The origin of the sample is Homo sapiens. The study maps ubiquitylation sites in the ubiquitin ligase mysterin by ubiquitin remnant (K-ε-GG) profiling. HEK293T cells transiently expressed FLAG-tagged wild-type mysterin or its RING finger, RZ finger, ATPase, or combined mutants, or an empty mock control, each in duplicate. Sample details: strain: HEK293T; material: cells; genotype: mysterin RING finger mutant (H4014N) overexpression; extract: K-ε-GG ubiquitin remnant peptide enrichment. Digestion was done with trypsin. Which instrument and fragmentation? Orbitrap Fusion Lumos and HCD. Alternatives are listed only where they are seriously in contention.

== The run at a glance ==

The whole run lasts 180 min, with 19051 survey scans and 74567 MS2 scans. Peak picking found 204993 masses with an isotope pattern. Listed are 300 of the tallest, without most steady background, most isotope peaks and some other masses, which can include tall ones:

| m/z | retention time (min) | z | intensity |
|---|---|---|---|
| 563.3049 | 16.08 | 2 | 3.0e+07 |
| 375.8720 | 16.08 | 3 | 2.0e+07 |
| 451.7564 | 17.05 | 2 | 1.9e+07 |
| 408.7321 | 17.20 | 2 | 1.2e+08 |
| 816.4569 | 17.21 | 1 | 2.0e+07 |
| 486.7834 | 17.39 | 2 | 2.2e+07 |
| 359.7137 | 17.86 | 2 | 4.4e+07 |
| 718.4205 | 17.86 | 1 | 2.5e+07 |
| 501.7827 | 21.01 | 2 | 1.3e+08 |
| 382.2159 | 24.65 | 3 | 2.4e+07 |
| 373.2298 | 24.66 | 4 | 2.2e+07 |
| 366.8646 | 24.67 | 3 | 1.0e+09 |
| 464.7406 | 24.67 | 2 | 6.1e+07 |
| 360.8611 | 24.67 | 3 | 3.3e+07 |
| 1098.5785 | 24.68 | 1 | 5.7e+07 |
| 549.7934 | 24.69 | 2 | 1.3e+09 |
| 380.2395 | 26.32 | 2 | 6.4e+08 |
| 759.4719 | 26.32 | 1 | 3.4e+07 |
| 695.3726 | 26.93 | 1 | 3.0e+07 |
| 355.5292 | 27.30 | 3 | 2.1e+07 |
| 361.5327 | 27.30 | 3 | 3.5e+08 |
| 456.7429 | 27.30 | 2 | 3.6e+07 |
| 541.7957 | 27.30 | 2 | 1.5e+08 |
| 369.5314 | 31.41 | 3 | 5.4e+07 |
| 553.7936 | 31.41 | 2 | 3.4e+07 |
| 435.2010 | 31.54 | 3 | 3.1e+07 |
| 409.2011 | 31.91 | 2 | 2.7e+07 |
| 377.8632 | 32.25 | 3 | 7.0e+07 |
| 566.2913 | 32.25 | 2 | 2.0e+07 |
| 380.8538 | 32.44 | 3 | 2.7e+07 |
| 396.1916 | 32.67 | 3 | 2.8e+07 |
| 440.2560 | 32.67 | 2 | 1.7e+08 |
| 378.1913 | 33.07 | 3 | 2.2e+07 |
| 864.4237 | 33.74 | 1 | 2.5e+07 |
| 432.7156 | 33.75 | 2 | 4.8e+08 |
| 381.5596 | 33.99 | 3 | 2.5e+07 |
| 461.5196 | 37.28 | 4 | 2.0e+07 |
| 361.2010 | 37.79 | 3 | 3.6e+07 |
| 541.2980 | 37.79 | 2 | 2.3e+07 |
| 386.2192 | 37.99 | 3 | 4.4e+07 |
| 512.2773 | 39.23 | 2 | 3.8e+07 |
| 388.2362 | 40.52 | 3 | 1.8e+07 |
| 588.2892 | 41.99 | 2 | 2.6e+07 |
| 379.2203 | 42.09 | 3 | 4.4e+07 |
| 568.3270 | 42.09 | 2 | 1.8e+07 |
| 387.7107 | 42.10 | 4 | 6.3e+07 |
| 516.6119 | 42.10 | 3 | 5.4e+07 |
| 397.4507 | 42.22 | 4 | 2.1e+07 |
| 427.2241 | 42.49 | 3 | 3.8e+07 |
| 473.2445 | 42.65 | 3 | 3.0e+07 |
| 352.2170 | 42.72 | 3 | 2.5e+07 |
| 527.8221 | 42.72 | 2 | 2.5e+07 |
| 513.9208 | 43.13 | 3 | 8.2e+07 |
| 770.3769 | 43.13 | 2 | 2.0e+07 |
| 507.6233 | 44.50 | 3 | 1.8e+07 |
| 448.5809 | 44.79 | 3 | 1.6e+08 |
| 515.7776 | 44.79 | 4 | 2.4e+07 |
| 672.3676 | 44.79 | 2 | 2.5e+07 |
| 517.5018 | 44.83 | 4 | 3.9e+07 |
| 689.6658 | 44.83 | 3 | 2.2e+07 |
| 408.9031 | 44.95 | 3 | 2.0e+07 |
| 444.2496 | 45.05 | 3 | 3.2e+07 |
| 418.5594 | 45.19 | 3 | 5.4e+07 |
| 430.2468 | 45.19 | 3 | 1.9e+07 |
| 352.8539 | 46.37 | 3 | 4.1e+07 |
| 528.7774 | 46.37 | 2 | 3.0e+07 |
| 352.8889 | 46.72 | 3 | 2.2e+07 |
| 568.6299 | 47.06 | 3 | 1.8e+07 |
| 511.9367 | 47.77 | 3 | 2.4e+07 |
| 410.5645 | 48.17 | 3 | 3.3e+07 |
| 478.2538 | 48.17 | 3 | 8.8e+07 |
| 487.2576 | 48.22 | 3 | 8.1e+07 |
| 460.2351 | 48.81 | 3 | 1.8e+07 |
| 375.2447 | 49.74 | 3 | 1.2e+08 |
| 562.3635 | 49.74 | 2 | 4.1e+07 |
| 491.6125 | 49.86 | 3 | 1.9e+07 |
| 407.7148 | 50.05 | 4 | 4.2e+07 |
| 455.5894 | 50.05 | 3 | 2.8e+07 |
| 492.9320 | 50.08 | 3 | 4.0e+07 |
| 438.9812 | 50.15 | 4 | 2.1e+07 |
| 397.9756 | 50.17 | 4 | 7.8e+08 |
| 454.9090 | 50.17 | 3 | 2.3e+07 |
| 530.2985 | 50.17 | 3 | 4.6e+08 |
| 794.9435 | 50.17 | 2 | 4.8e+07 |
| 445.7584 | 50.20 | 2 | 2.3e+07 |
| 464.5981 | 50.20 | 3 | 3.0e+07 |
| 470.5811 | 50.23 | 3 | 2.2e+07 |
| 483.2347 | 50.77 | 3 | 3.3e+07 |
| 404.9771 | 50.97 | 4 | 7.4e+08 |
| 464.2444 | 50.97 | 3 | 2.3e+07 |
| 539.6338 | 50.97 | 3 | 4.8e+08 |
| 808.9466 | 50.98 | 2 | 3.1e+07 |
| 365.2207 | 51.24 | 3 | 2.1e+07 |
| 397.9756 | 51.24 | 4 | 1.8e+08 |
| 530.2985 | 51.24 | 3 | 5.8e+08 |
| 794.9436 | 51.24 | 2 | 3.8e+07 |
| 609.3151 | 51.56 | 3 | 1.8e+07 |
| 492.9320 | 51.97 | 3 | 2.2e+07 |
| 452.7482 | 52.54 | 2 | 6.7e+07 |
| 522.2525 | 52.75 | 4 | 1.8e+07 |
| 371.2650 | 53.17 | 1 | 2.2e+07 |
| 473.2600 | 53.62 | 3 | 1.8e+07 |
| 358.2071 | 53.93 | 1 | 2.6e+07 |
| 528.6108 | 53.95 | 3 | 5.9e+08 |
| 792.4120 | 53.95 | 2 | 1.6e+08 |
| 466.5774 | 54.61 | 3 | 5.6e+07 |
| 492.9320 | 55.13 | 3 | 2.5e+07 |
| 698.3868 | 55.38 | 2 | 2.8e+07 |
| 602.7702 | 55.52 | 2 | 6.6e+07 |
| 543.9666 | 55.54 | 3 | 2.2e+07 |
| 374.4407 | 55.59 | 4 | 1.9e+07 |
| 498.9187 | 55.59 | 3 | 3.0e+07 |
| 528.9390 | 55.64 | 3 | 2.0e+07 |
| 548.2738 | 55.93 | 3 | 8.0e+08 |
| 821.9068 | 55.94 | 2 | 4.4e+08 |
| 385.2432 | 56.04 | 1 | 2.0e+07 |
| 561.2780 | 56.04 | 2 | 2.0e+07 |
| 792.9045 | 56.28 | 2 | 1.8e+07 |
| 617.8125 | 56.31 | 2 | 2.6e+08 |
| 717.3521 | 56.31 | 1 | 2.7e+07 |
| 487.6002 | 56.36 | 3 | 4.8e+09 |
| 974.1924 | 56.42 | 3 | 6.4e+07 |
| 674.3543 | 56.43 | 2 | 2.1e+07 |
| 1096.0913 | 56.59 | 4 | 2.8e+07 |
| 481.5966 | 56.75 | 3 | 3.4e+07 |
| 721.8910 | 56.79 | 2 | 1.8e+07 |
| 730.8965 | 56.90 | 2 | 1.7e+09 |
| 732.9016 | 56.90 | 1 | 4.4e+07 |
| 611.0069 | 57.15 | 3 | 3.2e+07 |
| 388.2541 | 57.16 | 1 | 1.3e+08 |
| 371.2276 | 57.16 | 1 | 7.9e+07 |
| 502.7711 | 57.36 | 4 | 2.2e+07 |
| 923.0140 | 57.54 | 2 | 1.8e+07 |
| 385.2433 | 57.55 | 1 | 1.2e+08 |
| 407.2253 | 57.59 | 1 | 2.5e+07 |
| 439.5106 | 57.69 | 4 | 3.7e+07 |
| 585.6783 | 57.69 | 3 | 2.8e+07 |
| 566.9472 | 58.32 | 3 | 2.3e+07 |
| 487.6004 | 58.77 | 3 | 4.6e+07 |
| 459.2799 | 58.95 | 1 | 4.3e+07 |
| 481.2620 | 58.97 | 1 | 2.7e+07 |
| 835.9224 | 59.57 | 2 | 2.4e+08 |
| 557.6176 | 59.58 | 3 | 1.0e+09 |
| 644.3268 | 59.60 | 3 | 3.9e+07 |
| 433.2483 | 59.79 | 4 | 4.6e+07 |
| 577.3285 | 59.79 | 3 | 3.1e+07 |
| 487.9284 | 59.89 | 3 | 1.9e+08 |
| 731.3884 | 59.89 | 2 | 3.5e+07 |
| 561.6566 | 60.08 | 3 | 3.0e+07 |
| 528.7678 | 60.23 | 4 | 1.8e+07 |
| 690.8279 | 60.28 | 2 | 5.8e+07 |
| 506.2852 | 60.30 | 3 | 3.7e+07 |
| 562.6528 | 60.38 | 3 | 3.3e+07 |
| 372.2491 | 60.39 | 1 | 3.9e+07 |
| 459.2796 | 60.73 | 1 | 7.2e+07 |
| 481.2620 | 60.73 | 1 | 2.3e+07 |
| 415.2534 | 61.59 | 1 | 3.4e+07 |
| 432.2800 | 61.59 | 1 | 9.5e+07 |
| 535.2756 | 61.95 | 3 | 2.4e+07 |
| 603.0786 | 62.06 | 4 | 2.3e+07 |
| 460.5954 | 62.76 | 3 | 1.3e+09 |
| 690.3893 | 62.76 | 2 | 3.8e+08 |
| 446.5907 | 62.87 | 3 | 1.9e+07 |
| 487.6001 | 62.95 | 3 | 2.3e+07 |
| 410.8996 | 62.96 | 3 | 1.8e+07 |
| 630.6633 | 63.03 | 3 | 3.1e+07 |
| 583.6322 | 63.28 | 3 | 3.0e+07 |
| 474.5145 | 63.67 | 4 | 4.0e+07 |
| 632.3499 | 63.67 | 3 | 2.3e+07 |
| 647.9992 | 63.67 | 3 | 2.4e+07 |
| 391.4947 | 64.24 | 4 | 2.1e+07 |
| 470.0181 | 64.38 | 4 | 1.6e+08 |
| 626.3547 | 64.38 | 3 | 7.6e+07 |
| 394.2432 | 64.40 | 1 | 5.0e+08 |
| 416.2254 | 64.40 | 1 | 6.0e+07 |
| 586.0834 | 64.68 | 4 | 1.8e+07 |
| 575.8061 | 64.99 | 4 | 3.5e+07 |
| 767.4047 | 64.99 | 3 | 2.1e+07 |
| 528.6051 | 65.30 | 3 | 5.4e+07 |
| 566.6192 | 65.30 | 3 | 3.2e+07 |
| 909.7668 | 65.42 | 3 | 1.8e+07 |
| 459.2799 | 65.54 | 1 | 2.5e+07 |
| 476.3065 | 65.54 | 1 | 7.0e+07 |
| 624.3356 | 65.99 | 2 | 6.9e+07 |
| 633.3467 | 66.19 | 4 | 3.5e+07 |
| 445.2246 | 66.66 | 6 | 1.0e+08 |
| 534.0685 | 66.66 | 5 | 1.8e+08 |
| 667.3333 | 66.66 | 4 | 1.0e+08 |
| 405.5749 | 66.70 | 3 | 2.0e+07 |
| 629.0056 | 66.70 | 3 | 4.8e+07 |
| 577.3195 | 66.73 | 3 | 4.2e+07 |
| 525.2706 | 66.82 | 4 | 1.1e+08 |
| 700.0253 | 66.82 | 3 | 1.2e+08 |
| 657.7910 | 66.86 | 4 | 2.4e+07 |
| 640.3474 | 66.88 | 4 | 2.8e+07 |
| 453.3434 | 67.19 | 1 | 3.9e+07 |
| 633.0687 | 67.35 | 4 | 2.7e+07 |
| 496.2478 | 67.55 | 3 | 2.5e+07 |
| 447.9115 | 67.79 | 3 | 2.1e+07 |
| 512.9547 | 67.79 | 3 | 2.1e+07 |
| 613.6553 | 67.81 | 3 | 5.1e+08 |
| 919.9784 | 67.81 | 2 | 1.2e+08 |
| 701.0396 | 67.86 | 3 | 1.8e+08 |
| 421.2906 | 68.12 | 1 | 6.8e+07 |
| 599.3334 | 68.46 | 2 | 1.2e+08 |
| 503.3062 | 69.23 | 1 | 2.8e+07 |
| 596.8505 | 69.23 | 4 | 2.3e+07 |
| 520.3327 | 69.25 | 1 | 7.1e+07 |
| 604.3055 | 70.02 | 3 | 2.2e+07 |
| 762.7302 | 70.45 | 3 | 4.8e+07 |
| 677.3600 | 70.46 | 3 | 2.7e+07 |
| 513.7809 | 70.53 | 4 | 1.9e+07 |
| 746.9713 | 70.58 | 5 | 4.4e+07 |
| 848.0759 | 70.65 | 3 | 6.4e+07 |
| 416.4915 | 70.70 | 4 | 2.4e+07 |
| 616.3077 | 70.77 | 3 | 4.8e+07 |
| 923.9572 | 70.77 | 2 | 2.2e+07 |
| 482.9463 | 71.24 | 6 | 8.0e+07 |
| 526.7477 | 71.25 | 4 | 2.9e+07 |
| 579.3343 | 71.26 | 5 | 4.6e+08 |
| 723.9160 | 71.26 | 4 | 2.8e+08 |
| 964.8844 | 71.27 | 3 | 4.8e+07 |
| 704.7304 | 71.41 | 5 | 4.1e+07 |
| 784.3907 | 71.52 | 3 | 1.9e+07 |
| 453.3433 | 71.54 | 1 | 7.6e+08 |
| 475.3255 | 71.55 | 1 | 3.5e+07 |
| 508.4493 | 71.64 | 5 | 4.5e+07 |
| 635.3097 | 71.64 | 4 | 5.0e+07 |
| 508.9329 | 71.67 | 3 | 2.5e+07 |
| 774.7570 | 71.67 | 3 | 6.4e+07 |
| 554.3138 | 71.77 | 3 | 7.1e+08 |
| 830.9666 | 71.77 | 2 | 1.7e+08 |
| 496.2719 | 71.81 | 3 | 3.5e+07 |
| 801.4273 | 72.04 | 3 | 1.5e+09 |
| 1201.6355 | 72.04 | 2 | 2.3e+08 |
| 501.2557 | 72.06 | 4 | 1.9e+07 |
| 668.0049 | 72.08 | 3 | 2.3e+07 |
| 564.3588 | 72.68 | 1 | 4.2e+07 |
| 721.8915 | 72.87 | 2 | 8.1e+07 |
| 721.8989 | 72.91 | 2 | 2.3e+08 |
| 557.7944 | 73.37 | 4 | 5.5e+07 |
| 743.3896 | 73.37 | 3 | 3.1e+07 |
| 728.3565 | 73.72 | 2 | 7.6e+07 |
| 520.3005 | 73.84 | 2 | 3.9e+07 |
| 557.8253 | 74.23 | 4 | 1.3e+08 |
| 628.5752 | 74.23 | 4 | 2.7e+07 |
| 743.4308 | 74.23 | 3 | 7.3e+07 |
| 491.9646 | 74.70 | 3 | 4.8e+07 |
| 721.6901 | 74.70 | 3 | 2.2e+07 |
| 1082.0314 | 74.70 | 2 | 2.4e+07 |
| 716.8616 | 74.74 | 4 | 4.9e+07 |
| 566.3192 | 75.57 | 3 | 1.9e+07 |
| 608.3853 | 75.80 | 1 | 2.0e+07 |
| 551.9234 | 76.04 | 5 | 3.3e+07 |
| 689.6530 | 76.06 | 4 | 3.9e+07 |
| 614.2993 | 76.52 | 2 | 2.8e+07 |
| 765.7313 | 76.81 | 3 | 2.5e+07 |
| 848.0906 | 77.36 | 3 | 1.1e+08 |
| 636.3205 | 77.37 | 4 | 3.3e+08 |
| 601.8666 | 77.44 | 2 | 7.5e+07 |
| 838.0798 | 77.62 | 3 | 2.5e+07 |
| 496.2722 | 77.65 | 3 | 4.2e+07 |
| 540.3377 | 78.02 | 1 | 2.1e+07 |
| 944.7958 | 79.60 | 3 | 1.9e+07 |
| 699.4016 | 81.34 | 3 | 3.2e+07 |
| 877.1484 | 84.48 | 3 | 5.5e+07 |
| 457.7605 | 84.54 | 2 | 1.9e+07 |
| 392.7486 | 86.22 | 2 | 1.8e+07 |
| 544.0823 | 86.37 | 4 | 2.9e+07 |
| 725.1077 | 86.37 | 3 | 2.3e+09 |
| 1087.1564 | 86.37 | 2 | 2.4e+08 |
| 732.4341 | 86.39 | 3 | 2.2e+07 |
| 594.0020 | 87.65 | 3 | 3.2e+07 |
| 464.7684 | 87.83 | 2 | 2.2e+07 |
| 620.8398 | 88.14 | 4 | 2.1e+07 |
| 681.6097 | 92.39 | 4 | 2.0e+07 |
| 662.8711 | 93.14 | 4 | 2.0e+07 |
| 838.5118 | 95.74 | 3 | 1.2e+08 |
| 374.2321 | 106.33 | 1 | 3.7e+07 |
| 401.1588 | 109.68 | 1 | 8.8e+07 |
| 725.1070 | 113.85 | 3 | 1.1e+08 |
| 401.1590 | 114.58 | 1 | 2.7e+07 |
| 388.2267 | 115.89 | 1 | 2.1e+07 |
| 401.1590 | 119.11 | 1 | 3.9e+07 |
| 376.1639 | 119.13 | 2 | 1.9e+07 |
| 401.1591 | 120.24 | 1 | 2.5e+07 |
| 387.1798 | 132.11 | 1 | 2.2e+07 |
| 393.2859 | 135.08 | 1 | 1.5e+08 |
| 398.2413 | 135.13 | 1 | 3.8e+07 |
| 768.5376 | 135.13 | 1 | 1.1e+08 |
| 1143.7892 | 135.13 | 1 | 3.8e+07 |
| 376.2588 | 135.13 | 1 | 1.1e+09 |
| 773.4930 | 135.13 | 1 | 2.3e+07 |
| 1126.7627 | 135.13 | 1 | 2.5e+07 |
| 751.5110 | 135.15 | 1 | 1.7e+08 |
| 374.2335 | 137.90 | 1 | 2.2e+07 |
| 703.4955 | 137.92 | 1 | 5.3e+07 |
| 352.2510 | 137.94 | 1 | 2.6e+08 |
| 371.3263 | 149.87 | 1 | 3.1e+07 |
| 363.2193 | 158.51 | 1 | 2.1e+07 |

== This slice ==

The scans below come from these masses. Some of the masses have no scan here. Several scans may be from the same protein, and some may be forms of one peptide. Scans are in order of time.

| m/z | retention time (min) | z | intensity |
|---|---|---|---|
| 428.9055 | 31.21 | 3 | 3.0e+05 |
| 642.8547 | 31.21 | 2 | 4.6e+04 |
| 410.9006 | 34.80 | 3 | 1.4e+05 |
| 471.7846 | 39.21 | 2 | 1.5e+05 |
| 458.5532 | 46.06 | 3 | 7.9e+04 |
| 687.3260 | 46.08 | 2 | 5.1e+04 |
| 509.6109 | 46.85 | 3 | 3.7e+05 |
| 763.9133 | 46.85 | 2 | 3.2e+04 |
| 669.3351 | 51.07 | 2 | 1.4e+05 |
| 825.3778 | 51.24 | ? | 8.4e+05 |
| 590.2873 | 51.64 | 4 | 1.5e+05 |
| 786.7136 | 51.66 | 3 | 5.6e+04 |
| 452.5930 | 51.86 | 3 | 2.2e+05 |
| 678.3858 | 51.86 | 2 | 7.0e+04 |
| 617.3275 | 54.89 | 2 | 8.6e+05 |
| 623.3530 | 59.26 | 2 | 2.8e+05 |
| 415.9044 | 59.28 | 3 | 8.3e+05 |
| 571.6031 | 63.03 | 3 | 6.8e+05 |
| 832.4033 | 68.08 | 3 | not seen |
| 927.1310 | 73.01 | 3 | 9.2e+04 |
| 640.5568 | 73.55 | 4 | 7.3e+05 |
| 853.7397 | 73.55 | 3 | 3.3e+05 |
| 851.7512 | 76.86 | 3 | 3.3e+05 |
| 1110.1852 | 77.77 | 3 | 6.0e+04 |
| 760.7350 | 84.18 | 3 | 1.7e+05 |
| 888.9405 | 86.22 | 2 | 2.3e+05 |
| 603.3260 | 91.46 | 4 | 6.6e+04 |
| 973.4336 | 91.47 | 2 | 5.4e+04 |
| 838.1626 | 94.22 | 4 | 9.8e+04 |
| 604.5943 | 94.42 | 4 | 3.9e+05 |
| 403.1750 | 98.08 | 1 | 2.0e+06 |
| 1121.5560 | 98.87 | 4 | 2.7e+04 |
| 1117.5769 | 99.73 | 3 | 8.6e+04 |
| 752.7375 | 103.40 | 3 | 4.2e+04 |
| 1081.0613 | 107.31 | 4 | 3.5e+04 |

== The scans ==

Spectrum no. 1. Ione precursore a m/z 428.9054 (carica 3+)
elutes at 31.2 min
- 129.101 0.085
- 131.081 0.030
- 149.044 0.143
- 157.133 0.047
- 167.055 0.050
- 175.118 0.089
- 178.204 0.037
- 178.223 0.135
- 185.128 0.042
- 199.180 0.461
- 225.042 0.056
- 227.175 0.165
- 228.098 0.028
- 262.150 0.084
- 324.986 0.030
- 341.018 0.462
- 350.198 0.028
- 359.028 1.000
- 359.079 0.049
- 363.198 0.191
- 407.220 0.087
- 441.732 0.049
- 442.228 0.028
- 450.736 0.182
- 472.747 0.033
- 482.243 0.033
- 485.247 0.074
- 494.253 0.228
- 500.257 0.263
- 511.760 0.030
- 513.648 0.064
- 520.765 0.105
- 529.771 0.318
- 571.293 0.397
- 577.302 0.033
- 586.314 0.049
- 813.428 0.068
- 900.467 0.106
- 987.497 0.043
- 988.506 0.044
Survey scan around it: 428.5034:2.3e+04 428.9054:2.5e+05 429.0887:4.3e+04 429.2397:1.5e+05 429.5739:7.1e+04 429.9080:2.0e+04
Interpretation: LLASSK[GG]AHTSR
ID confidence: confident, 99%
Protein: Receptor-type tyrosine-protein phosphatase F (PTPRF, P10586)
Identified fragments:
y1 +R: 175.118
y2 +S: 262.150
y3 +T: 363.198
y4 +H: 500.257
y5 +A: 571.293
y6 +K[GG]: 813.428
y6++: 407.220
y7 +S: 900.467
y7++: 450.736
y8 +S: 987.497
y8++: 494.253
y9++ +A: 529.771
y10++ +L: 586.314
b2 +LL: 227.175
y4-H2O: 482.243
y7-H2O++: 441.732
y7-NH3++: 442.228
y8-H2O++: 485.247
y9-H2O++: 520.765
y10-H2O++: 577.302
a2: 199.180
internal LA-CO: 157.133
internal LA: 185.128
y8 M+1: 988.506

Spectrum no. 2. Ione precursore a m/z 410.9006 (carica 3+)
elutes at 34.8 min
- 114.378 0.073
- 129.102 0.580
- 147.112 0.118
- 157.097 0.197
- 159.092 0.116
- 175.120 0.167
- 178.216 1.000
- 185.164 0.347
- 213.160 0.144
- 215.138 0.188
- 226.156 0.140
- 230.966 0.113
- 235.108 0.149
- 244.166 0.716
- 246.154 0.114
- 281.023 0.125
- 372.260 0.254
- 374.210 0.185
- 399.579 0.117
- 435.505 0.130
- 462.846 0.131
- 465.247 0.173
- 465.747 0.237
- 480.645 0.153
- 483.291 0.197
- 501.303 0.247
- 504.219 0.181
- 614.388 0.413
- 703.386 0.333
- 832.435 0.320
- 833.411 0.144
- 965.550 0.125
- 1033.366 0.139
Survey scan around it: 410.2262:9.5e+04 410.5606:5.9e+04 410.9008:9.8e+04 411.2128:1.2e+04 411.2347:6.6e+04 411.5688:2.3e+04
Interpretation: C[Carbamidomethyl]K[GG]TLLEKPK
ID confidence: confident, 99%
Protein: Caspase-7 (CASP7, P55210)
Identified fragments:
y1 +K: 147.112
y2 +P: 244.166
y3 +K: 372.260
y4 +E: 501.303
y5 +L: 614.388
b3 +C[Carbamidomethyl]K[GG]T: 504.219
y1-H2O: 129.102
y2-H2O: 226.156
y4-H2O: 483.291

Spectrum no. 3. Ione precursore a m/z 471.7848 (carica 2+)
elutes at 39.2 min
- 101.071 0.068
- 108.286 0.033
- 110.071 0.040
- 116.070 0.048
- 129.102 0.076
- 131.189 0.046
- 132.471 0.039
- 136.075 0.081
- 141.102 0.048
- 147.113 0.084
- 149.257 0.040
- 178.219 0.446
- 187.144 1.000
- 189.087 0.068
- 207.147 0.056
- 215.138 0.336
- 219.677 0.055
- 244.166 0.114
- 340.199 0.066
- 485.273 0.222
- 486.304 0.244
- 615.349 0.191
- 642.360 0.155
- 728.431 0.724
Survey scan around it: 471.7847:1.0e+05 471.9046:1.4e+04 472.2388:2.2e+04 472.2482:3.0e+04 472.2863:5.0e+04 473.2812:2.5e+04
Interpretation: TLLEK[GG]PK
ID confidence: confident, 99%
Protein: Caspase-7 (CASP7, P55210)
Identified fragments:
y1 +K: 147.113
y2 +P: 244.166
y3 +K[GG]: 486.304
y4 +E: 615.349
y5 +L: 728.431
b2 +TL: 215.138
y1-H2O: 129.102
a2: 187.144
internal K[GG]P: 340.199
internal LEK[GG]: 485.273

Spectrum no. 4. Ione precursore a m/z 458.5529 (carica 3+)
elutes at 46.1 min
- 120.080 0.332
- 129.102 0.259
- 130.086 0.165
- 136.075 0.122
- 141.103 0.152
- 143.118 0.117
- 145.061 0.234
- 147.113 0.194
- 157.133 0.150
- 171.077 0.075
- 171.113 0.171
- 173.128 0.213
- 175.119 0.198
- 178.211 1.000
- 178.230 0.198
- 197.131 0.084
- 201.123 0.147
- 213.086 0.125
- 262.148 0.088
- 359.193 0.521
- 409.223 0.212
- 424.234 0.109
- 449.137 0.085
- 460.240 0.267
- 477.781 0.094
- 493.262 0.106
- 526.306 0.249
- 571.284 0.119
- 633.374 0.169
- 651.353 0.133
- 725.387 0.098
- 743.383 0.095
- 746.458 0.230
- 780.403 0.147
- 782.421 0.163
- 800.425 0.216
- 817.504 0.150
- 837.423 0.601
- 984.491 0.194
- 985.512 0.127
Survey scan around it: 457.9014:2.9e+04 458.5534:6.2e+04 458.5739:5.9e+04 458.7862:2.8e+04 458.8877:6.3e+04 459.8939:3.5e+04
Interpretation: SGASSFGEK[GG]FSR
ID confidence: confident, 99%
Protein: Mediator of RNA polymerase II transcription subunit 16 (MED16, Q9Y2X0)
Identified fragments:
y1 +R: 175.119
y2 +S: 262.148
y3 +F: 409.223
y4 +K[GG]: 651.353
y5 +E: 780.403
y6 +G: 837.423
y7 +F: 984.491
b2 +SG: 145.061
immonium F: 120.080

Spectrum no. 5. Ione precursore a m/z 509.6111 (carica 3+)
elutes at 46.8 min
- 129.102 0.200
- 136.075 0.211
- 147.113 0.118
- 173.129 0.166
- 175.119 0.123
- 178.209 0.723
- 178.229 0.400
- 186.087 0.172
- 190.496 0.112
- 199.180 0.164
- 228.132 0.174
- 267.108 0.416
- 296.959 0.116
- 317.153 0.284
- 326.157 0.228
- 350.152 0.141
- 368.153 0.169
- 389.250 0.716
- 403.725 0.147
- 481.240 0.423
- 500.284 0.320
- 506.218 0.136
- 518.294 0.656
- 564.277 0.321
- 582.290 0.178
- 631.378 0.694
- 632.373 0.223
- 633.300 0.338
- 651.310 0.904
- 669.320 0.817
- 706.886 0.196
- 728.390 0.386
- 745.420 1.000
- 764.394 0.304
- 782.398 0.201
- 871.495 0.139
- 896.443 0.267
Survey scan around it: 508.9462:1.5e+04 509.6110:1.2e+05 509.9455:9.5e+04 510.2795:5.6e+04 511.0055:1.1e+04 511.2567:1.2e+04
Interpretation: HETLTSLNLEK[GG]K
ID confidence: confident, 99%
Protein: Protein FAM162A (FAM162A, Q96A26)
Identified fragments:
y1 +K: 147.113
y2 +K[GG]: 389.250
y3 +E: 518.294
y4 +L: 631.378
y5 +N: 745.420
b2 +HE: 267.108
b3 +T: 368.153
b4 +L: 481.240
b5 +T: 582.290
b6 +S: 669.320
b7 +L: 782.398
b8 +N: 896.443
y1-H2O: 129.102
y3-H2O: 500.284
y5-NH3: 728.390
b3-H2O: 350.152
b5-H2O: 564.277
b6-H2O: 651.310
b6-H2O++: 326.157
b7-H2O: 764.394
internal LN: 228.132

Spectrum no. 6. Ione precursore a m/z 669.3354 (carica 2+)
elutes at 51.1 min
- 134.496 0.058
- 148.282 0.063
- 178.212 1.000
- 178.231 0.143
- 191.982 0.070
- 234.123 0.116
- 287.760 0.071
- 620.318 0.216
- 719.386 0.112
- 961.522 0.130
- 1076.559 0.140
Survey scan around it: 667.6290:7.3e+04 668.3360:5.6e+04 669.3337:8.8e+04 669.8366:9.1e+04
Interpretation: NFDK[GG]VTGMGVR
ID confidence: fairly confident, 90%
Protein: Caspase-7 (CASP7, P55210)
Identified fragments:
y6: 620.318
y7 +V: 719.386
y8 +K[GG]: 961.522
y9 +D: 1076.559
a2: 234.123

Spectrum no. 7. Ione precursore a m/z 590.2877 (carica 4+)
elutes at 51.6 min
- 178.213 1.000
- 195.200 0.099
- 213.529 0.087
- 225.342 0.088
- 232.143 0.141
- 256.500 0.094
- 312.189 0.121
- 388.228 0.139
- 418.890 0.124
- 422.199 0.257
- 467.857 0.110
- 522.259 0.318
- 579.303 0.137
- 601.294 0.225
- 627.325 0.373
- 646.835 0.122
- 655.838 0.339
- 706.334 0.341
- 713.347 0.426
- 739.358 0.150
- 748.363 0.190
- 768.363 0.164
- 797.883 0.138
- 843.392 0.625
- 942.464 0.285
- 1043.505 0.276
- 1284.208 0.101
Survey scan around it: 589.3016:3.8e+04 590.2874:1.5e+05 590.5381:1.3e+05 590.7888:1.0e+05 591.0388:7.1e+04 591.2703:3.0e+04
Interpretation: TK[GG]EQFGQDGPITVHC[Carbamidomethyl]SAGVGR
ID confidence: confident, 99%
Protein: Receptor-type tyrosine-protein phosphatase F (PTPRF, P10586)
Identified fragments:
y2 +GR: 232.143
y4 +GV: 388.228
y7 +C[Carbamidomethyl]SA: 706.334
y8 +H: 843.392
y8++: 422.199
y9 +V: 942.464
y10 +T: 1043.505
y10++: 522.259
y12++ +PI: 627.325
y13++ +G: 655.838
y14++ +D: 713.347
b4: 601.294
b5 +F: 748.363
y13-H2O++: 646.835
y15-H2O++: 768.363

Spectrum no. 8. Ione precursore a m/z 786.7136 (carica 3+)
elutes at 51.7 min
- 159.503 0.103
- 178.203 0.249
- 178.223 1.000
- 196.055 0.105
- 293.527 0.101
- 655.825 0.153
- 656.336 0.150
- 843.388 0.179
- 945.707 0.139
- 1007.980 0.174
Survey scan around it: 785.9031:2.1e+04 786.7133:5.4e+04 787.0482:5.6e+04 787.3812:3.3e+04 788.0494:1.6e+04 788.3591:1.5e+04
Interpretation: TK[GG]EQFGQDGPITVHC[Carbamidomethyl]SAGVGR
ID confidence: tentative, 60%
Protein: Receptor-type tyrosine-protein phosphatase F (PTPRF, P10586), if the peptide is right
Identified fragments:
y8: 843.388
y13++: 655.825
y19++: 1007.980

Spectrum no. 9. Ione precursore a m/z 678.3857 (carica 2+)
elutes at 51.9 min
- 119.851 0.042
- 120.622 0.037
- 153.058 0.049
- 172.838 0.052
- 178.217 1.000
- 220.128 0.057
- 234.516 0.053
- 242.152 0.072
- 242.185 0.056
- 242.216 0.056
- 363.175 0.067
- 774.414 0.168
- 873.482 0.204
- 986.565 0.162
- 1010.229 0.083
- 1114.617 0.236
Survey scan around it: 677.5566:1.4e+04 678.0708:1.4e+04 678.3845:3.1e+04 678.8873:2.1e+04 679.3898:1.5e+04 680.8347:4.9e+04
Interpretation: LQQLVEK[GG]IDR
ID confidence: fairly confident, 90%
Protein: Sal-like protein 2 (SALL2, Q9Y467)
Identified fragments:
y5: 774.414
y6 +V: 873.482
y7 +L: 986.565
y8 +Q: 1114.617
b2 +LQ: 242.152

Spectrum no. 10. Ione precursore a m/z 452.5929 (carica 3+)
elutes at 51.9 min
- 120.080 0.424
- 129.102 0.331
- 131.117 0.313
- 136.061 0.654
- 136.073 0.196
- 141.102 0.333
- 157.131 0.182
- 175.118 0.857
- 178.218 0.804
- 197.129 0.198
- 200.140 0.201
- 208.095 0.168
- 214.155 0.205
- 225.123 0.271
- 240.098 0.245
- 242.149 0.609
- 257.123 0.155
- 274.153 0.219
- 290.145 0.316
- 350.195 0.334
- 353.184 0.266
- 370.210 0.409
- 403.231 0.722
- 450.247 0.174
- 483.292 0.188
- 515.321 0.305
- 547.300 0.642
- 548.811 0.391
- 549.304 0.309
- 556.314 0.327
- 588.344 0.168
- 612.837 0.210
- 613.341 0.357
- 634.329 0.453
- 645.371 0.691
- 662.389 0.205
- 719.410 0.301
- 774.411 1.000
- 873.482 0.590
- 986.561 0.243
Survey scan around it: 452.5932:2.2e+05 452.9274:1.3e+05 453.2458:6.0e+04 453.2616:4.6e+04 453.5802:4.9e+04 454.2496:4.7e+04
The same neutral mass as scan 9, in a different charge state and at about the same time. Shared peaks include scan 9's b2, y5, y6 and y7.
Interpretation: LQQLVEK[GG]IDR
ID confidence: confident, 99%
Protein: Sal-like protein 2 (SALL2, Q9Y467)
Identified fragments:
y1 +R: 175.118
y2 +D: 290.145
y3 +I: 403.231
y4 +K[GG]: 645.371
y5 +E: 774.411
y6 +V: 873.482
y7 +L: 986.561
b2 +LQ: 242.149
b3 +Q: 370.210
b4 +L: 483.292
y8-H2O++: 548.811
y8-NH3++: 549.304
y9-H2O++: 612.837
y9-NH3++: 613.341
b2-NH3: 225.123
b3-NH3: 353.184
a2: 214.155
internal QQ: 257.123

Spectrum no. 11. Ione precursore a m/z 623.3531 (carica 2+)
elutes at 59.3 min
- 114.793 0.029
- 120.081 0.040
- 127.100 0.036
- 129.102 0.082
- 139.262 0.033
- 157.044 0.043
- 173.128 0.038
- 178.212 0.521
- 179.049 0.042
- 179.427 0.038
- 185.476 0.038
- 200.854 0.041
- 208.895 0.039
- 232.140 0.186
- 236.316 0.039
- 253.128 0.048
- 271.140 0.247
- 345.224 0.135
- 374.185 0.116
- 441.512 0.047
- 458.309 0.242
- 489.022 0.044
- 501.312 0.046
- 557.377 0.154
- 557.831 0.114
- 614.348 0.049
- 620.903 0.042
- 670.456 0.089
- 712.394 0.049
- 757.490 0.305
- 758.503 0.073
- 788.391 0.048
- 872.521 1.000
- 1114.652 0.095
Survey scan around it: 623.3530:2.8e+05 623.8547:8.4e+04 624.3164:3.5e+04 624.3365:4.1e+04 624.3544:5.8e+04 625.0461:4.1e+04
Interpretation: MK[GG]DSLVLLGR
ID confidence: confident, 99%
Protein: Probable cytosolic iron-sulfur protein assembly protein CIAO1 (CIAO1, O76071)
Identified fragments:
y2 +GR: 232.140
y3 +L: 345.224
y4 +L: 458.309
y5 +V: 557.377
y6 +L: 670.456
y7 +S: 757.490
y8 +D: 872.521
y9 +K[GG]: 1114.652
y9++: 557.831
b2 +MK[GG]: 374.185
b6: 788.391
p-H2O++: 614.348

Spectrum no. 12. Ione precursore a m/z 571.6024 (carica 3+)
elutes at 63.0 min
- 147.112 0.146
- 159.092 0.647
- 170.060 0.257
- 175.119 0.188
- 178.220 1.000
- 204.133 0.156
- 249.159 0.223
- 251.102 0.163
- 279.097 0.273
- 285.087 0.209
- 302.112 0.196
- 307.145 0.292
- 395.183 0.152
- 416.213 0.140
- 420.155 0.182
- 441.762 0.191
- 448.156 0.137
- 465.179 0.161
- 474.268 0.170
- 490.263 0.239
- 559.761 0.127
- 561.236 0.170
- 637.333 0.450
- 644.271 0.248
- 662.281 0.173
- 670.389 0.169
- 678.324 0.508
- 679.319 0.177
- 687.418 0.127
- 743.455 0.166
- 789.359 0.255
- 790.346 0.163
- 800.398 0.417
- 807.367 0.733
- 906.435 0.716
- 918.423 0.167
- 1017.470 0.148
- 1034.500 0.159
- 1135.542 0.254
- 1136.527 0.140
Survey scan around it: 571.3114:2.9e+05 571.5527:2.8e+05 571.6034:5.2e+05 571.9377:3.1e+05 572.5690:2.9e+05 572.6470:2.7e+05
Interpretation: WDYLTQVEK[GG]EC[Carbamidomethyl]K
ID confidence: confident, 99%
Protein: Calcyclin-binding protein (CACYBP, Q9HB71)
Identified fragments:
y1 +K: 147.112
y2 +C[Carbamidomethyl]: 307.145
y4 +K[GG]E: 678.324
y7 +QVE: 1034.500
y8 +T: 1135.542
b2 +WD: 302.112
b3 +Y: 465.179
b5 +LT: 679.319
b6 +Q: 807.367
b7 +V: 906.435
y5-H2O++: 395.183
y8-NH3++: 559.761
b6-H2O: 789.359
b6-NH3: 790.346
b8-H2O: 1017.470
internal DY-CO: 251.102
internal DY: 279.097
immonium W: 159.092

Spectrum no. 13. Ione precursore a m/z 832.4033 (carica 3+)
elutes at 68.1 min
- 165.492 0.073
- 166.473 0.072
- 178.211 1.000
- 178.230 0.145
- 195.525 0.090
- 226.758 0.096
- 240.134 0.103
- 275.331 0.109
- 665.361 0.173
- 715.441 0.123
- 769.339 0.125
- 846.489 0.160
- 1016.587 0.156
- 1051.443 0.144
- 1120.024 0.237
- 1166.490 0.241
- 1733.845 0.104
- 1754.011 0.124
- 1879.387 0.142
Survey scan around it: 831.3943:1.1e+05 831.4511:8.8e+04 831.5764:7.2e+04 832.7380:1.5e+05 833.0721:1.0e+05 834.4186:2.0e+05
Interpretation: EKPSYDTETDPSEGLMNVLK[GG]K
ID confidence: fairly confident, 85%
Protein: Calcyclin-binding protein (CACYBP, Q9HB71)
Identified fragments:
y5: 715.441
y6 +M: 846.489
y8 +GL: 1016.587
y11++ +PSE: 665.361
b9: 1051.443
b10 +D: 1166.490
b2-H2O: 240.134

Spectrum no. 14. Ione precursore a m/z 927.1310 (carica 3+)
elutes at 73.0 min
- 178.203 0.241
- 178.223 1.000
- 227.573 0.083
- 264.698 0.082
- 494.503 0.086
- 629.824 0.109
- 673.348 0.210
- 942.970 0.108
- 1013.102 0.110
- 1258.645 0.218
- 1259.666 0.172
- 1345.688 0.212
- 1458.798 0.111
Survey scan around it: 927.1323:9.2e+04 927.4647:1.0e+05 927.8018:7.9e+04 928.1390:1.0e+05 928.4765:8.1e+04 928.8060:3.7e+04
Interpretation: IK[GG]NMIHMLYFDFWFQIYDLK
ID confidence: tentative, 60%
Protein: UDP-glucuronosyltransferase 2B15 (UGT2B15, P54855), if the peptide is right
Identified fragments:
y9: 1259.666
b9: 1258.645
b9++: 629.824

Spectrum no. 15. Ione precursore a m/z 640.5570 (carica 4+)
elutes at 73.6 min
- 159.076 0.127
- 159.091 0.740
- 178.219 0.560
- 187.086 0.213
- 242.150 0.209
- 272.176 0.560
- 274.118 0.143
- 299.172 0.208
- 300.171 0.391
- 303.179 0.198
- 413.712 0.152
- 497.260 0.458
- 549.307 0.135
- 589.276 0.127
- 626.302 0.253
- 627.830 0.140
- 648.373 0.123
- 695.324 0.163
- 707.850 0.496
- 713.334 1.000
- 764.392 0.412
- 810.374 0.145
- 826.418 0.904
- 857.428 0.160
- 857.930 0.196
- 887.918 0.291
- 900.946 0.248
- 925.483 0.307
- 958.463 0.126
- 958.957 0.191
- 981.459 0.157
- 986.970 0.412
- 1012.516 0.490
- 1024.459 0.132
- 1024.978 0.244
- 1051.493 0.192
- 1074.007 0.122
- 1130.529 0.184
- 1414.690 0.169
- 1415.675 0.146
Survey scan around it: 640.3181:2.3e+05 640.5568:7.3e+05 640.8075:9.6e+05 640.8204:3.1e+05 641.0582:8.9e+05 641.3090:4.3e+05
Interpretation: IWGTEGDSWIC[Carbamidomethyl]K[GG]SVLSEGHQR
ID confidence: confident, 99%
Protein: Probable cytosolic iron-sulfur protein assembly protein CIAO1 (CIAO1, O76071)
Identified fragments:
y2 +QR: 303.179
y4 +GH: 497.260
y5 +E: 626.302
y6 +S: 713.334
y7 +L: 826.418
y7++: 413.712
y8 +V: 925.483
y9 +S: 1012.516
y10++ +K[GG]: 627.830
y11 +C[Carbamidomethyl]: 1414.690
y11++: 707.850
y12++ +I: 764.392
y13++ +W: 857.428
y14++ +S: 900.946
y15++ +D: 958.463
y16++ +G: 986.970
y17++ +E: 1051.493
y19++ +GT: 1130.529
b2 +IW: 300.171
y6-H2O: 695.324
b16-NH3++: 958.957
a2: 272.176
internal GT: 159.076
internal SW: 274.118
internal C[Carbamidomethyl]K[GG]SV: 589.276
immonium W: 159.091
y13++ M+1: 857.930

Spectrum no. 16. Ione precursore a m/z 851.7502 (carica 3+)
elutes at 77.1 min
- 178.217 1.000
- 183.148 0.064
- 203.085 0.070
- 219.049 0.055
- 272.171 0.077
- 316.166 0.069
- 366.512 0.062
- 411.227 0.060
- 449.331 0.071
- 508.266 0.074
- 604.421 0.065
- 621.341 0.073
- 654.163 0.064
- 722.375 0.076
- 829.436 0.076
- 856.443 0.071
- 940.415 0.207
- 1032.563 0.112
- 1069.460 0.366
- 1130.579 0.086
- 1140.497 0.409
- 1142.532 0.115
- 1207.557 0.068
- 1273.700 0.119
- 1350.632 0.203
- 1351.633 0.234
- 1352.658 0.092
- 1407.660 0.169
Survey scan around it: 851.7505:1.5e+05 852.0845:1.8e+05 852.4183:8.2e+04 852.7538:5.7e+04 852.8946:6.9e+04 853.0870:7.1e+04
Interpretation: QQK[GG]AYIATQGPLAESTEDFWR
ID confidence: fairly confident, 90%
Protein: Receptor-type tyrosine-protein phosphatase F (PTPRF, P10586)
Identified fragments:
y3 +FWR: 508.266
y7: 940.415
y8 +E: 1069.460
y9 +A: 1140.497
y11 +PL: 1350.632
y12 +G: 1407.660
internal PLAE: 411.227
y11 M+1: 1351.633

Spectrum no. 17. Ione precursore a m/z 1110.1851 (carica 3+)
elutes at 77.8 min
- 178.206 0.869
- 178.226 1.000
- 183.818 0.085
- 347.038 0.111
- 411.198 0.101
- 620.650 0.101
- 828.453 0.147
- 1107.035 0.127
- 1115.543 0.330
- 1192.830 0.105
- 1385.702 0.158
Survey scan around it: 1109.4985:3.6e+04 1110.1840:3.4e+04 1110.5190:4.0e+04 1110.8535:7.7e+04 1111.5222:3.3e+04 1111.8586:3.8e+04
Interpretation: FSQEYESIDPGQQFTWENSNLEVNK[GG]PK
ID confidence: tentative, 50%
Next best: FSQEYESIDPGQQFTWENSNLEVNKPK[GG] (doubtful, 10%)
The peaks do not settle the modification site.
Protein: Receptor-type tyrosine-protein phosphatase F (PTPRF, P10586), if the peptide is right
Identified fragments under the best match:
y6: 828.453
y11: 1385.702
y18++: 1115.543
y18-NH3++: 1107.035
internal PGQQ: 411.198

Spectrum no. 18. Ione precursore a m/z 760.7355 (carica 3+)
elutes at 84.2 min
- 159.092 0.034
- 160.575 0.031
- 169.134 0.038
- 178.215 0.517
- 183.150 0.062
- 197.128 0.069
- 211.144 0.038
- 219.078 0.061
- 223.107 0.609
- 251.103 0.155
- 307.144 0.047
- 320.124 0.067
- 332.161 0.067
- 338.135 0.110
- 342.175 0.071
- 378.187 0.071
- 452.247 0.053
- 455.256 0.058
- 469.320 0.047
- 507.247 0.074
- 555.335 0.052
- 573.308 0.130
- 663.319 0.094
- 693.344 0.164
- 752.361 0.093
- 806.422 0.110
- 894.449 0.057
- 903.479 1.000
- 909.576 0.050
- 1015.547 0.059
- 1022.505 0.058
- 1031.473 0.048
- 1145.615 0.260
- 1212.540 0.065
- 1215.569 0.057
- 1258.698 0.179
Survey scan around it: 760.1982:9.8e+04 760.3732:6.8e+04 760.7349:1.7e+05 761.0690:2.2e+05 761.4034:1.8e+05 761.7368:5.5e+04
Interpretation: SYSMIVNNLLK[GG]PISVEGSSK
ID confidence: fairly confident, 90%
Protein: Calcyclin-binding protein (CACYBP, Q9HB71)
Identified fragments:
y5: 507.247
y7 +SV: 693.344
y8 +I: 806.422
y9 +P: 903.479
y9++: 452.247
y10 +K[GG]: 1145.615
y10++: 573.308
y11 +L: 1258.698
y18++: 1015.547
b2 +SY: 251.103
b3 +S: 338.135
b9: 1022.505
b3-H2O: 320.124
b6-H2O: 663.319
a2: 223.107
internal PI-CO: 183.150
internal PI: 211.144
internal SM: 219.078
internal NNL: 342.175

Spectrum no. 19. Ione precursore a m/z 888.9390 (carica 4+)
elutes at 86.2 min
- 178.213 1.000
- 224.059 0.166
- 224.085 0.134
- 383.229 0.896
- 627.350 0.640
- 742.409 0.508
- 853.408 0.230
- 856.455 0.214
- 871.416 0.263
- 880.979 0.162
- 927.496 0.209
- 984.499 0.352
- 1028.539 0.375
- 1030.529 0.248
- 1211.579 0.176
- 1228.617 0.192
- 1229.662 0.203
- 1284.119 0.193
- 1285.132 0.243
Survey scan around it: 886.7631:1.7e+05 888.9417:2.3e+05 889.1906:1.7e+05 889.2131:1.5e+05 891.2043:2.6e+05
Interpretation: unidentified

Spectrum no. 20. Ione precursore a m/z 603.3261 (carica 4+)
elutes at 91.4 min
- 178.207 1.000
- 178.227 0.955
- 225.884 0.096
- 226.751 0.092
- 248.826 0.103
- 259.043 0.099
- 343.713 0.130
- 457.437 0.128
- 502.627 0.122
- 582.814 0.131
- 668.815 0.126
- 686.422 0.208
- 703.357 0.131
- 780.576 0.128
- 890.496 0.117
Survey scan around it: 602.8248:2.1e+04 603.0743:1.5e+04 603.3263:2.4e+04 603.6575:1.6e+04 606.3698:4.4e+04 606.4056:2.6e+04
Interpretation: unknown

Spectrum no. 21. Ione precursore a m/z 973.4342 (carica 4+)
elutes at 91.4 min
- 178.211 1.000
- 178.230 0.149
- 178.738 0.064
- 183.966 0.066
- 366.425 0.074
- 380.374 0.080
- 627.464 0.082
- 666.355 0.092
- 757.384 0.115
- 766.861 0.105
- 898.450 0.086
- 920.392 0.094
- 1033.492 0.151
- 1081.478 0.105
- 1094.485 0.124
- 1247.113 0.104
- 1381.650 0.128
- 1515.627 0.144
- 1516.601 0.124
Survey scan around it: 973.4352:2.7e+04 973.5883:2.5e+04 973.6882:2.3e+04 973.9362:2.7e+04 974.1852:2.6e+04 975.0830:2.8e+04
Interpretation: DAEAHPWLSDYDDLTSATYDK[GG]GYQFEEENPLR isolated at M+1
ID confidence: tentative, 60%
Protein: Peroxisomal targeting signal 1 receptor (PEX5, P50542), if the peptide is right
Identified fragments:
y6: 757.384
y8 +FE: 1033.492
y11 +GYQ: 1381.650
b13: 1515.627

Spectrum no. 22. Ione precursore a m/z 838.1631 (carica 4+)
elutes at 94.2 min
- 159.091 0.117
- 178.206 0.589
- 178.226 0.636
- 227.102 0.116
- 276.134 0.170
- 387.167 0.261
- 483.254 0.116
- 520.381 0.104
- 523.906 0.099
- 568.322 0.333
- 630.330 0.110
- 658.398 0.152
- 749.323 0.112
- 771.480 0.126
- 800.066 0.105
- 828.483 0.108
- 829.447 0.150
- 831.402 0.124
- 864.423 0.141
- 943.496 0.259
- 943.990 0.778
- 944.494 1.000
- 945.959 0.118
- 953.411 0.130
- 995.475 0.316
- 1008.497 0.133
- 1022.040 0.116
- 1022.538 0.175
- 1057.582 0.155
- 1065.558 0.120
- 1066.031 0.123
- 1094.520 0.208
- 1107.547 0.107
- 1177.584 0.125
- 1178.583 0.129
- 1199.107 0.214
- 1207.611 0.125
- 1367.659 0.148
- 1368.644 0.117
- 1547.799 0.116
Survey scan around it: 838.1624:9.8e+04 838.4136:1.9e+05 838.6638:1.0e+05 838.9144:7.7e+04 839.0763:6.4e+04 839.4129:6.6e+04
Interpretation: QFQFTDWPEQGVPK[GG]TGEGFIDFIGQVHK
ID confidence: fairly confident, 90%
Protein: Receptor-type tyrosine-protein phosphatase F (PTPRF, P10586)
Identified fragments:
y5: 568.322
y7 +FI: 828.483
y8 +D: 943.496
y14: 1547.799
y16++ +PK[GG]: 943.990
y18++ +GV: 1022.040
y21++ +PEQ: 1199.107
b2 +QF: 276.134
b7: 953.411
b3-NH3: 387.167
b6-H2O: 749.323
immonium W: 159.091
y16++ M+1: 944.494
y18++ M+1: 1022.538

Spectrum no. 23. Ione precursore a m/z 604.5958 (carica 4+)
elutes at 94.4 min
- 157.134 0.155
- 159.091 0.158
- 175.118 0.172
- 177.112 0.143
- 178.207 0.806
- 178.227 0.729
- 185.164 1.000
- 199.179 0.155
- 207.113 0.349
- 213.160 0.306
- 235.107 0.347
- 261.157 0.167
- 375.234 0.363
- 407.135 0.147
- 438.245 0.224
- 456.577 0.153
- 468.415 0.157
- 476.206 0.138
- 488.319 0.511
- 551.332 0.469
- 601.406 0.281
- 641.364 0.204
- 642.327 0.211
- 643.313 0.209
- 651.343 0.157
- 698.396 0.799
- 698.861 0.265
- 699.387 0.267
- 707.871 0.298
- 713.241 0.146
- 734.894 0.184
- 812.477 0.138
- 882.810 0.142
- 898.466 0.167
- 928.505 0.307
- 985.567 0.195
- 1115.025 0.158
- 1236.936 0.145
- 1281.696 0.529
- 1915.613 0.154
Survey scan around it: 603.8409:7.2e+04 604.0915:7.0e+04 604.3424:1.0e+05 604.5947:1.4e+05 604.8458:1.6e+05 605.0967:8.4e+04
Interpretation: LVYAIFLKWPTSGQLFLGHPK
ID confidence: fairly confident, 90%
Protein: Plasma alpha-L-fucosidase (FUCA2, Q9BTY2)
Identified fragments:
y4: 438.245
y5 +L: 551.332
y6 +F: 698.396
y12: 1281.696
y16++: 928.505
b2 +LV: 213.160
a2: 185.164
immonium W: 159.091

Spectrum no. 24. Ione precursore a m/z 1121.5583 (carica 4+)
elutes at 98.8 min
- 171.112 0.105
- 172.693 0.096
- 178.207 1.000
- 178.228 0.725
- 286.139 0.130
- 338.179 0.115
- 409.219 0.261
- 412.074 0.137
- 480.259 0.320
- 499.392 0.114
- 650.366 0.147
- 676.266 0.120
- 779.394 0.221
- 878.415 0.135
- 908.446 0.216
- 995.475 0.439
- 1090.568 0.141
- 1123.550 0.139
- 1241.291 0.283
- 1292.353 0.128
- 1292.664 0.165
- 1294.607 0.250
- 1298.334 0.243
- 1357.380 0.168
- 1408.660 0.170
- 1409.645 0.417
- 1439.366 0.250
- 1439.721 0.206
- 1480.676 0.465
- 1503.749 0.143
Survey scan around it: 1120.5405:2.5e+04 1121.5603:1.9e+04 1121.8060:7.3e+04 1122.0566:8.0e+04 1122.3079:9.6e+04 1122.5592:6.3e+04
Interpretation: AVDC[Carbamidomethyl]FTAALSVRPNDYLLWNK[GG]LGATLANGNQSEEAVAAYR
ID confidence: fairly confident, 90%
Protein: Peroxisomal targeting signal 1 receptor (PEX5, P50542)
Identified fragments:
y2 +YR: 338.179
y3 +A: 409.219
y4 +A: 480.259
y6 +AV: 650.366
y7 +E: 779.394
y8 +E: 908.446
y9 +S: 995.475
y10 +Q: 1123.550
y12 +GN: 1294.607
y13 +N: 1408.660
b2 +AV: 171.112
b3 +D: 286.139
b6-H2O: 676.266

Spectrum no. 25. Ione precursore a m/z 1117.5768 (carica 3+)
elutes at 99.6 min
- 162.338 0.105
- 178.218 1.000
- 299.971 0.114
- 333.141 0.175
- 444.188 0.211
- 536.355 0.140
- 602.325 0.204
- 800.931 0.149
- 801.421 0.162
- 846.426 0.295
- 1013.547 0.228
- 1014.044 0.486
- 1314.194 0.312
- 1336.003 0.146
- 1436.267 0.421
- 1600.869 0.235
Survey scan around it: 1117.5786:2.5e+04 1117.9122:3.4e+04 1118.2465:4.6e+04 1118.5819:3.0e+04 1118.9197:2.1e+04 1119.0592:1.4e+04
Interpretation: STGSFPFPYVLEPLGASPSETSKLQQLVEK[GG]
ID confidence: doubtful, 30%
Next best: STGSFPFPYVLEPLGASPSETSK[GG]LQQLVEK (doubtful, 25%)
The peaks do not settle the modification site.
Protein: Sal-like protein 2 (SALL2, Q9Y467), if the peptide is right
Identified fragments under the best match:
y13: 1600.869
y13++: 800.931
y18++: 1013.547
y23++: 1314.194
y25++ +PF: 1436.267
b4: 333.141
y18++ M+1: 1014.044

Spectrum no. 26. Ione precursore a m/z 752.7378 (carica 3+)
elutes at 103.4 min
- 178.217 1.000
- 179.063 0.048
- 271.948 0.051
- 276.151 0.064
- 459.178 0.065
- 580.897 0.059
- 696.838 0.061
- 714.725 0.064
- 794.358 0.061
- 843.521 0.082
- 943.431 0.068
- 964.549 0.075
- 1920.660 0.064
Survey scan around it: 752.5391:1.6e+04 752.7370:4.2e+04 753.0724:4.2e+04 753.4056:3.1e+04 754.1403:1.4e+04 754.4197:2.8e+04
Interpretation: [Acetyl]-ASEELQKDLEEVK[GG]VLLEK
ID confidence: tentative, 55%
Protein: Calcyclin-binding protein (CACYBP, Q9HB71), if the peptide is right
Identified fragments:
y2 +EK: 276.151
y6: 843.521
b4: 459.178
b8: 943.431

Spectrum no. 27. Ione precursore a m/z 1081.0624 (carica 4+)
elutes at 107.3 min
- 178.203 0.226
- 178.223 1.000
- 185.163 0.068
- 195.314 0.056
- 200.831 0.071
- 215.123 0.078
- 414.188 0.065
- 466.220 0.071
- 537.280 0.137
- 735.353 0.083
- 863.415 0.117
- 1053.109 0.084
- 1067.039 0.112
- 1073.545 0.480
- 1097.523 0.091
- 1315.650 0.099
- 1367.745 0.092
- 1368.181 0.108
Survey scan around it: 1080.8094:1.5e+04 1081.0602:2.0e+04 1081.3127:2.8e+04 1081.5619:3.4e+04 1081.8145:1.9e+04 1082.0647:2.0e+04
Interpretation: LVTSLPSWALLTNHFK[GG]STGSFPFPYVLEPLGASPSETSK isolated at M+1
ID confidence: tentative, 60%
Protein: Sal-like protein 2 (SALL2, Q9Y467), if the peptide is right
Identified fragments:
y7: 735.353
y9 +GA: 863.415
y11 +PL: 1073.545
y11++: 537.280
y13 +LE: 1315.650
a2: 185.163

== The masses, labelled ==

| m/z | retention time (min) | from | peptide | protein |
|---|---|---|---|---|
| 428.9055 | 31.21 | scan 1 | LLASSK[GG]AHTSR | PTPRF |
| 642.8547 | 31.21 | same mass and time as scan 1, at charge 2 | LLASSK[GG]AHTSR | PTPRF |
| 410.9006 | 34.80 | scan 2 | C[Carbamidomethyl]K[GG]TLLEKPK | CASP7 |
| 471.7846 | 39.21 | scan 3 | TLLEK[GG]PK | CASP7 |
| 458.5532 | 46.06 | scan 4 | SGASSFGEK[GG]FSR | MED16 |
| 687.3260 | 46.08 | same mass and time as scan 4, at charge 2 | SGASSFGEK[GG]FSR | MED16 |
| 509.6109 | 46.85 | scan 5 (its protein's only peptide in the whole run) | HETLTSLNLEK[GG]K | FAM162A (rests on one peptide) |
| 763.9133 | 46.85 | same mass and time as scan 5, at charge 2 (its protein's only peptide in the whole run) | HETLTSLNLEK[GG]K | FAM162A (rests on one peptide) |
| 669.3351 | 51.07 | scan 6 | NFDK[GG]VTGMGVR | CASP7 |
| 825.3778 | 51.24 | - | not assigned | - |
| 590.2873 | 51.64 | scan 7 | TK[GG]EQFGQDGPITVHC[Carbamidomethyl]SAGVGR | PTPRF |
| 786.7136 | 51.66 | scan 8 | TK[GG]EQFGQDGPITVHC[Carbamidomethyl]SAGVGR (uncertain) | PTPRF, if the peptide is right |
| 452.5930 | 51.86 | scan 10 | LQQLVEK[GG]IDR | SALL2 |
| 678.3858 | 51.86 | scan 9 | LQQLVEK[GG]IDR | SALL2 |
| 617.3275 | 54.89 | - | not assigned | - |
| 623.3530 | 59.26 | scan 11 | MK[GG]DSLVLLGR | CIAO1 |
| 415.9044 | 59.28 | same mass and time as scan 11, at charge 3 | MK[GG]DSLVLLGR | CIAO1 |
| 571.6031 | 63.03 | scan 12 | WDYLTQVEK[GG]EC[Carbamidomethyl]K | CACYBP |
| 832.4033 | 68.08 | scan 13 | EKPSYDTETDPSEGLMNVLK[GG]K | CACYBP |
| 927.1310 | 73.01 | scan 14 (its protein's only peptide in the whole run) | IK[GG]NMIHMLYFDFWFQIYDLK (uncertain) | UGT2B15, if the peptide is right (rests on one peptide) |
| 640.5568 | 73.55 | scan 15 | IWGTEGDSWIC[Carbamidomethyl]K[GG]SVLSEGHQR | CIAO1 |
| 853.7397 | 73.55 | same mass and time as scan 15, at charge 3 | IWGTEGDSWIC[Carbamidomethyl]K[GG]SVLSEGHQR | CIAO1 |
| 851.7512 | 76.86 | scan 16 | QQK[GG]AYIATQGPLAESTEDFWR | PTPRF |
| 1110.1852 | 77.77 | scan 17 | FSQEYESIDPGQQFTWENSNLEVNK[GG]PK (only a guess) | PTPRF, if the peptide is right |
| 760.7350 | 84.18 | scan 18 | SYSMIVNNLLK[GG]PISVEGSSK | CACYBP |
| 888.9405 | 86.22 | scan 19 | not assigned | - |
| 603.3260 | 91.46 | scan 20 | not assigned | - |
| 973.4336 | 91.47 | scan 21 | DAEAHPWLSDYDDLTSATYDK[GG]GYQFEEENPLR isolated at M+1 (uncertain) | PEX5, if the peptide is right |
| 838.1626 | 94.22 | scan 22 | QFQFTDWPEQGVPK[GG]TGEGFIDFIGQVHK | PTPRF |
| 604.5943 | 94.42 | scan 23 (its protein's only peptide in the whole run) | LVYAIFLKWPTSGQLFLGHPK | FUCA2 (rests on one peptide) |
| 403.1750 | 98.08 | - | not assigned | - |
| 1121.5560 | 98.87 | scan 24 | AVDC[Carbamidomethyl]FTAALSVRPNDYLLWNK[GG]LGATLANGNQSEEAVAAYR | PEX5 |
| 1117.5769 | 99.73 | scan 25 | STGSFPFPYVLEPLGASPSETSKLQQLVEK[GG] (only a guess) | SALL2, if the peptide is right |
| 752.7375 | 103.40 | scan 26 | [Acetyl]-ASEELQKDLEEVK[GG]VLLEK (uncertain) | CACYBP, if the peptide is right |
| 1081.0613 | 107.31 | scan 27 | LVTSLPSWALLTNHFK[GG]STGSFPFPYVLEPLGASPSETSK isolated at M+1 (uncertain) | SALL2, if the peptide is right |

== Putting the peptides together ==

- Scans 1, 7, 16 and 22: 4 peptides of Receptor-type tyrosine-protein phosphatase F (PTPRF, P10586). These scans cover residues 1645-1655, 1705-1725 and 1797-1845 of its 1907 residues. Scans 8 and 17 may belong here too.
- Scans 2, 3 and 6: 3 peptides of Caspase-7 (CASP7, P55210). These scans cover residues 77-87 and 171-179 of its 303 residues.
- Scans 11 and 15: 2 peptides of Probable cytosolic iron-sulfur protein assembly protein CIAO1 (CIAO1, O76071). These scans cover residues 1-10 and 42-62 of its 339 residues.
- Scans 12, 13 and 18: 3 peptides of Calcyclin-binding protein (CACYBP, Q9HB71). These scans cover residues 124-143, 163-174 and 177-197 of its 228 residues. Scan 26 may belong here too.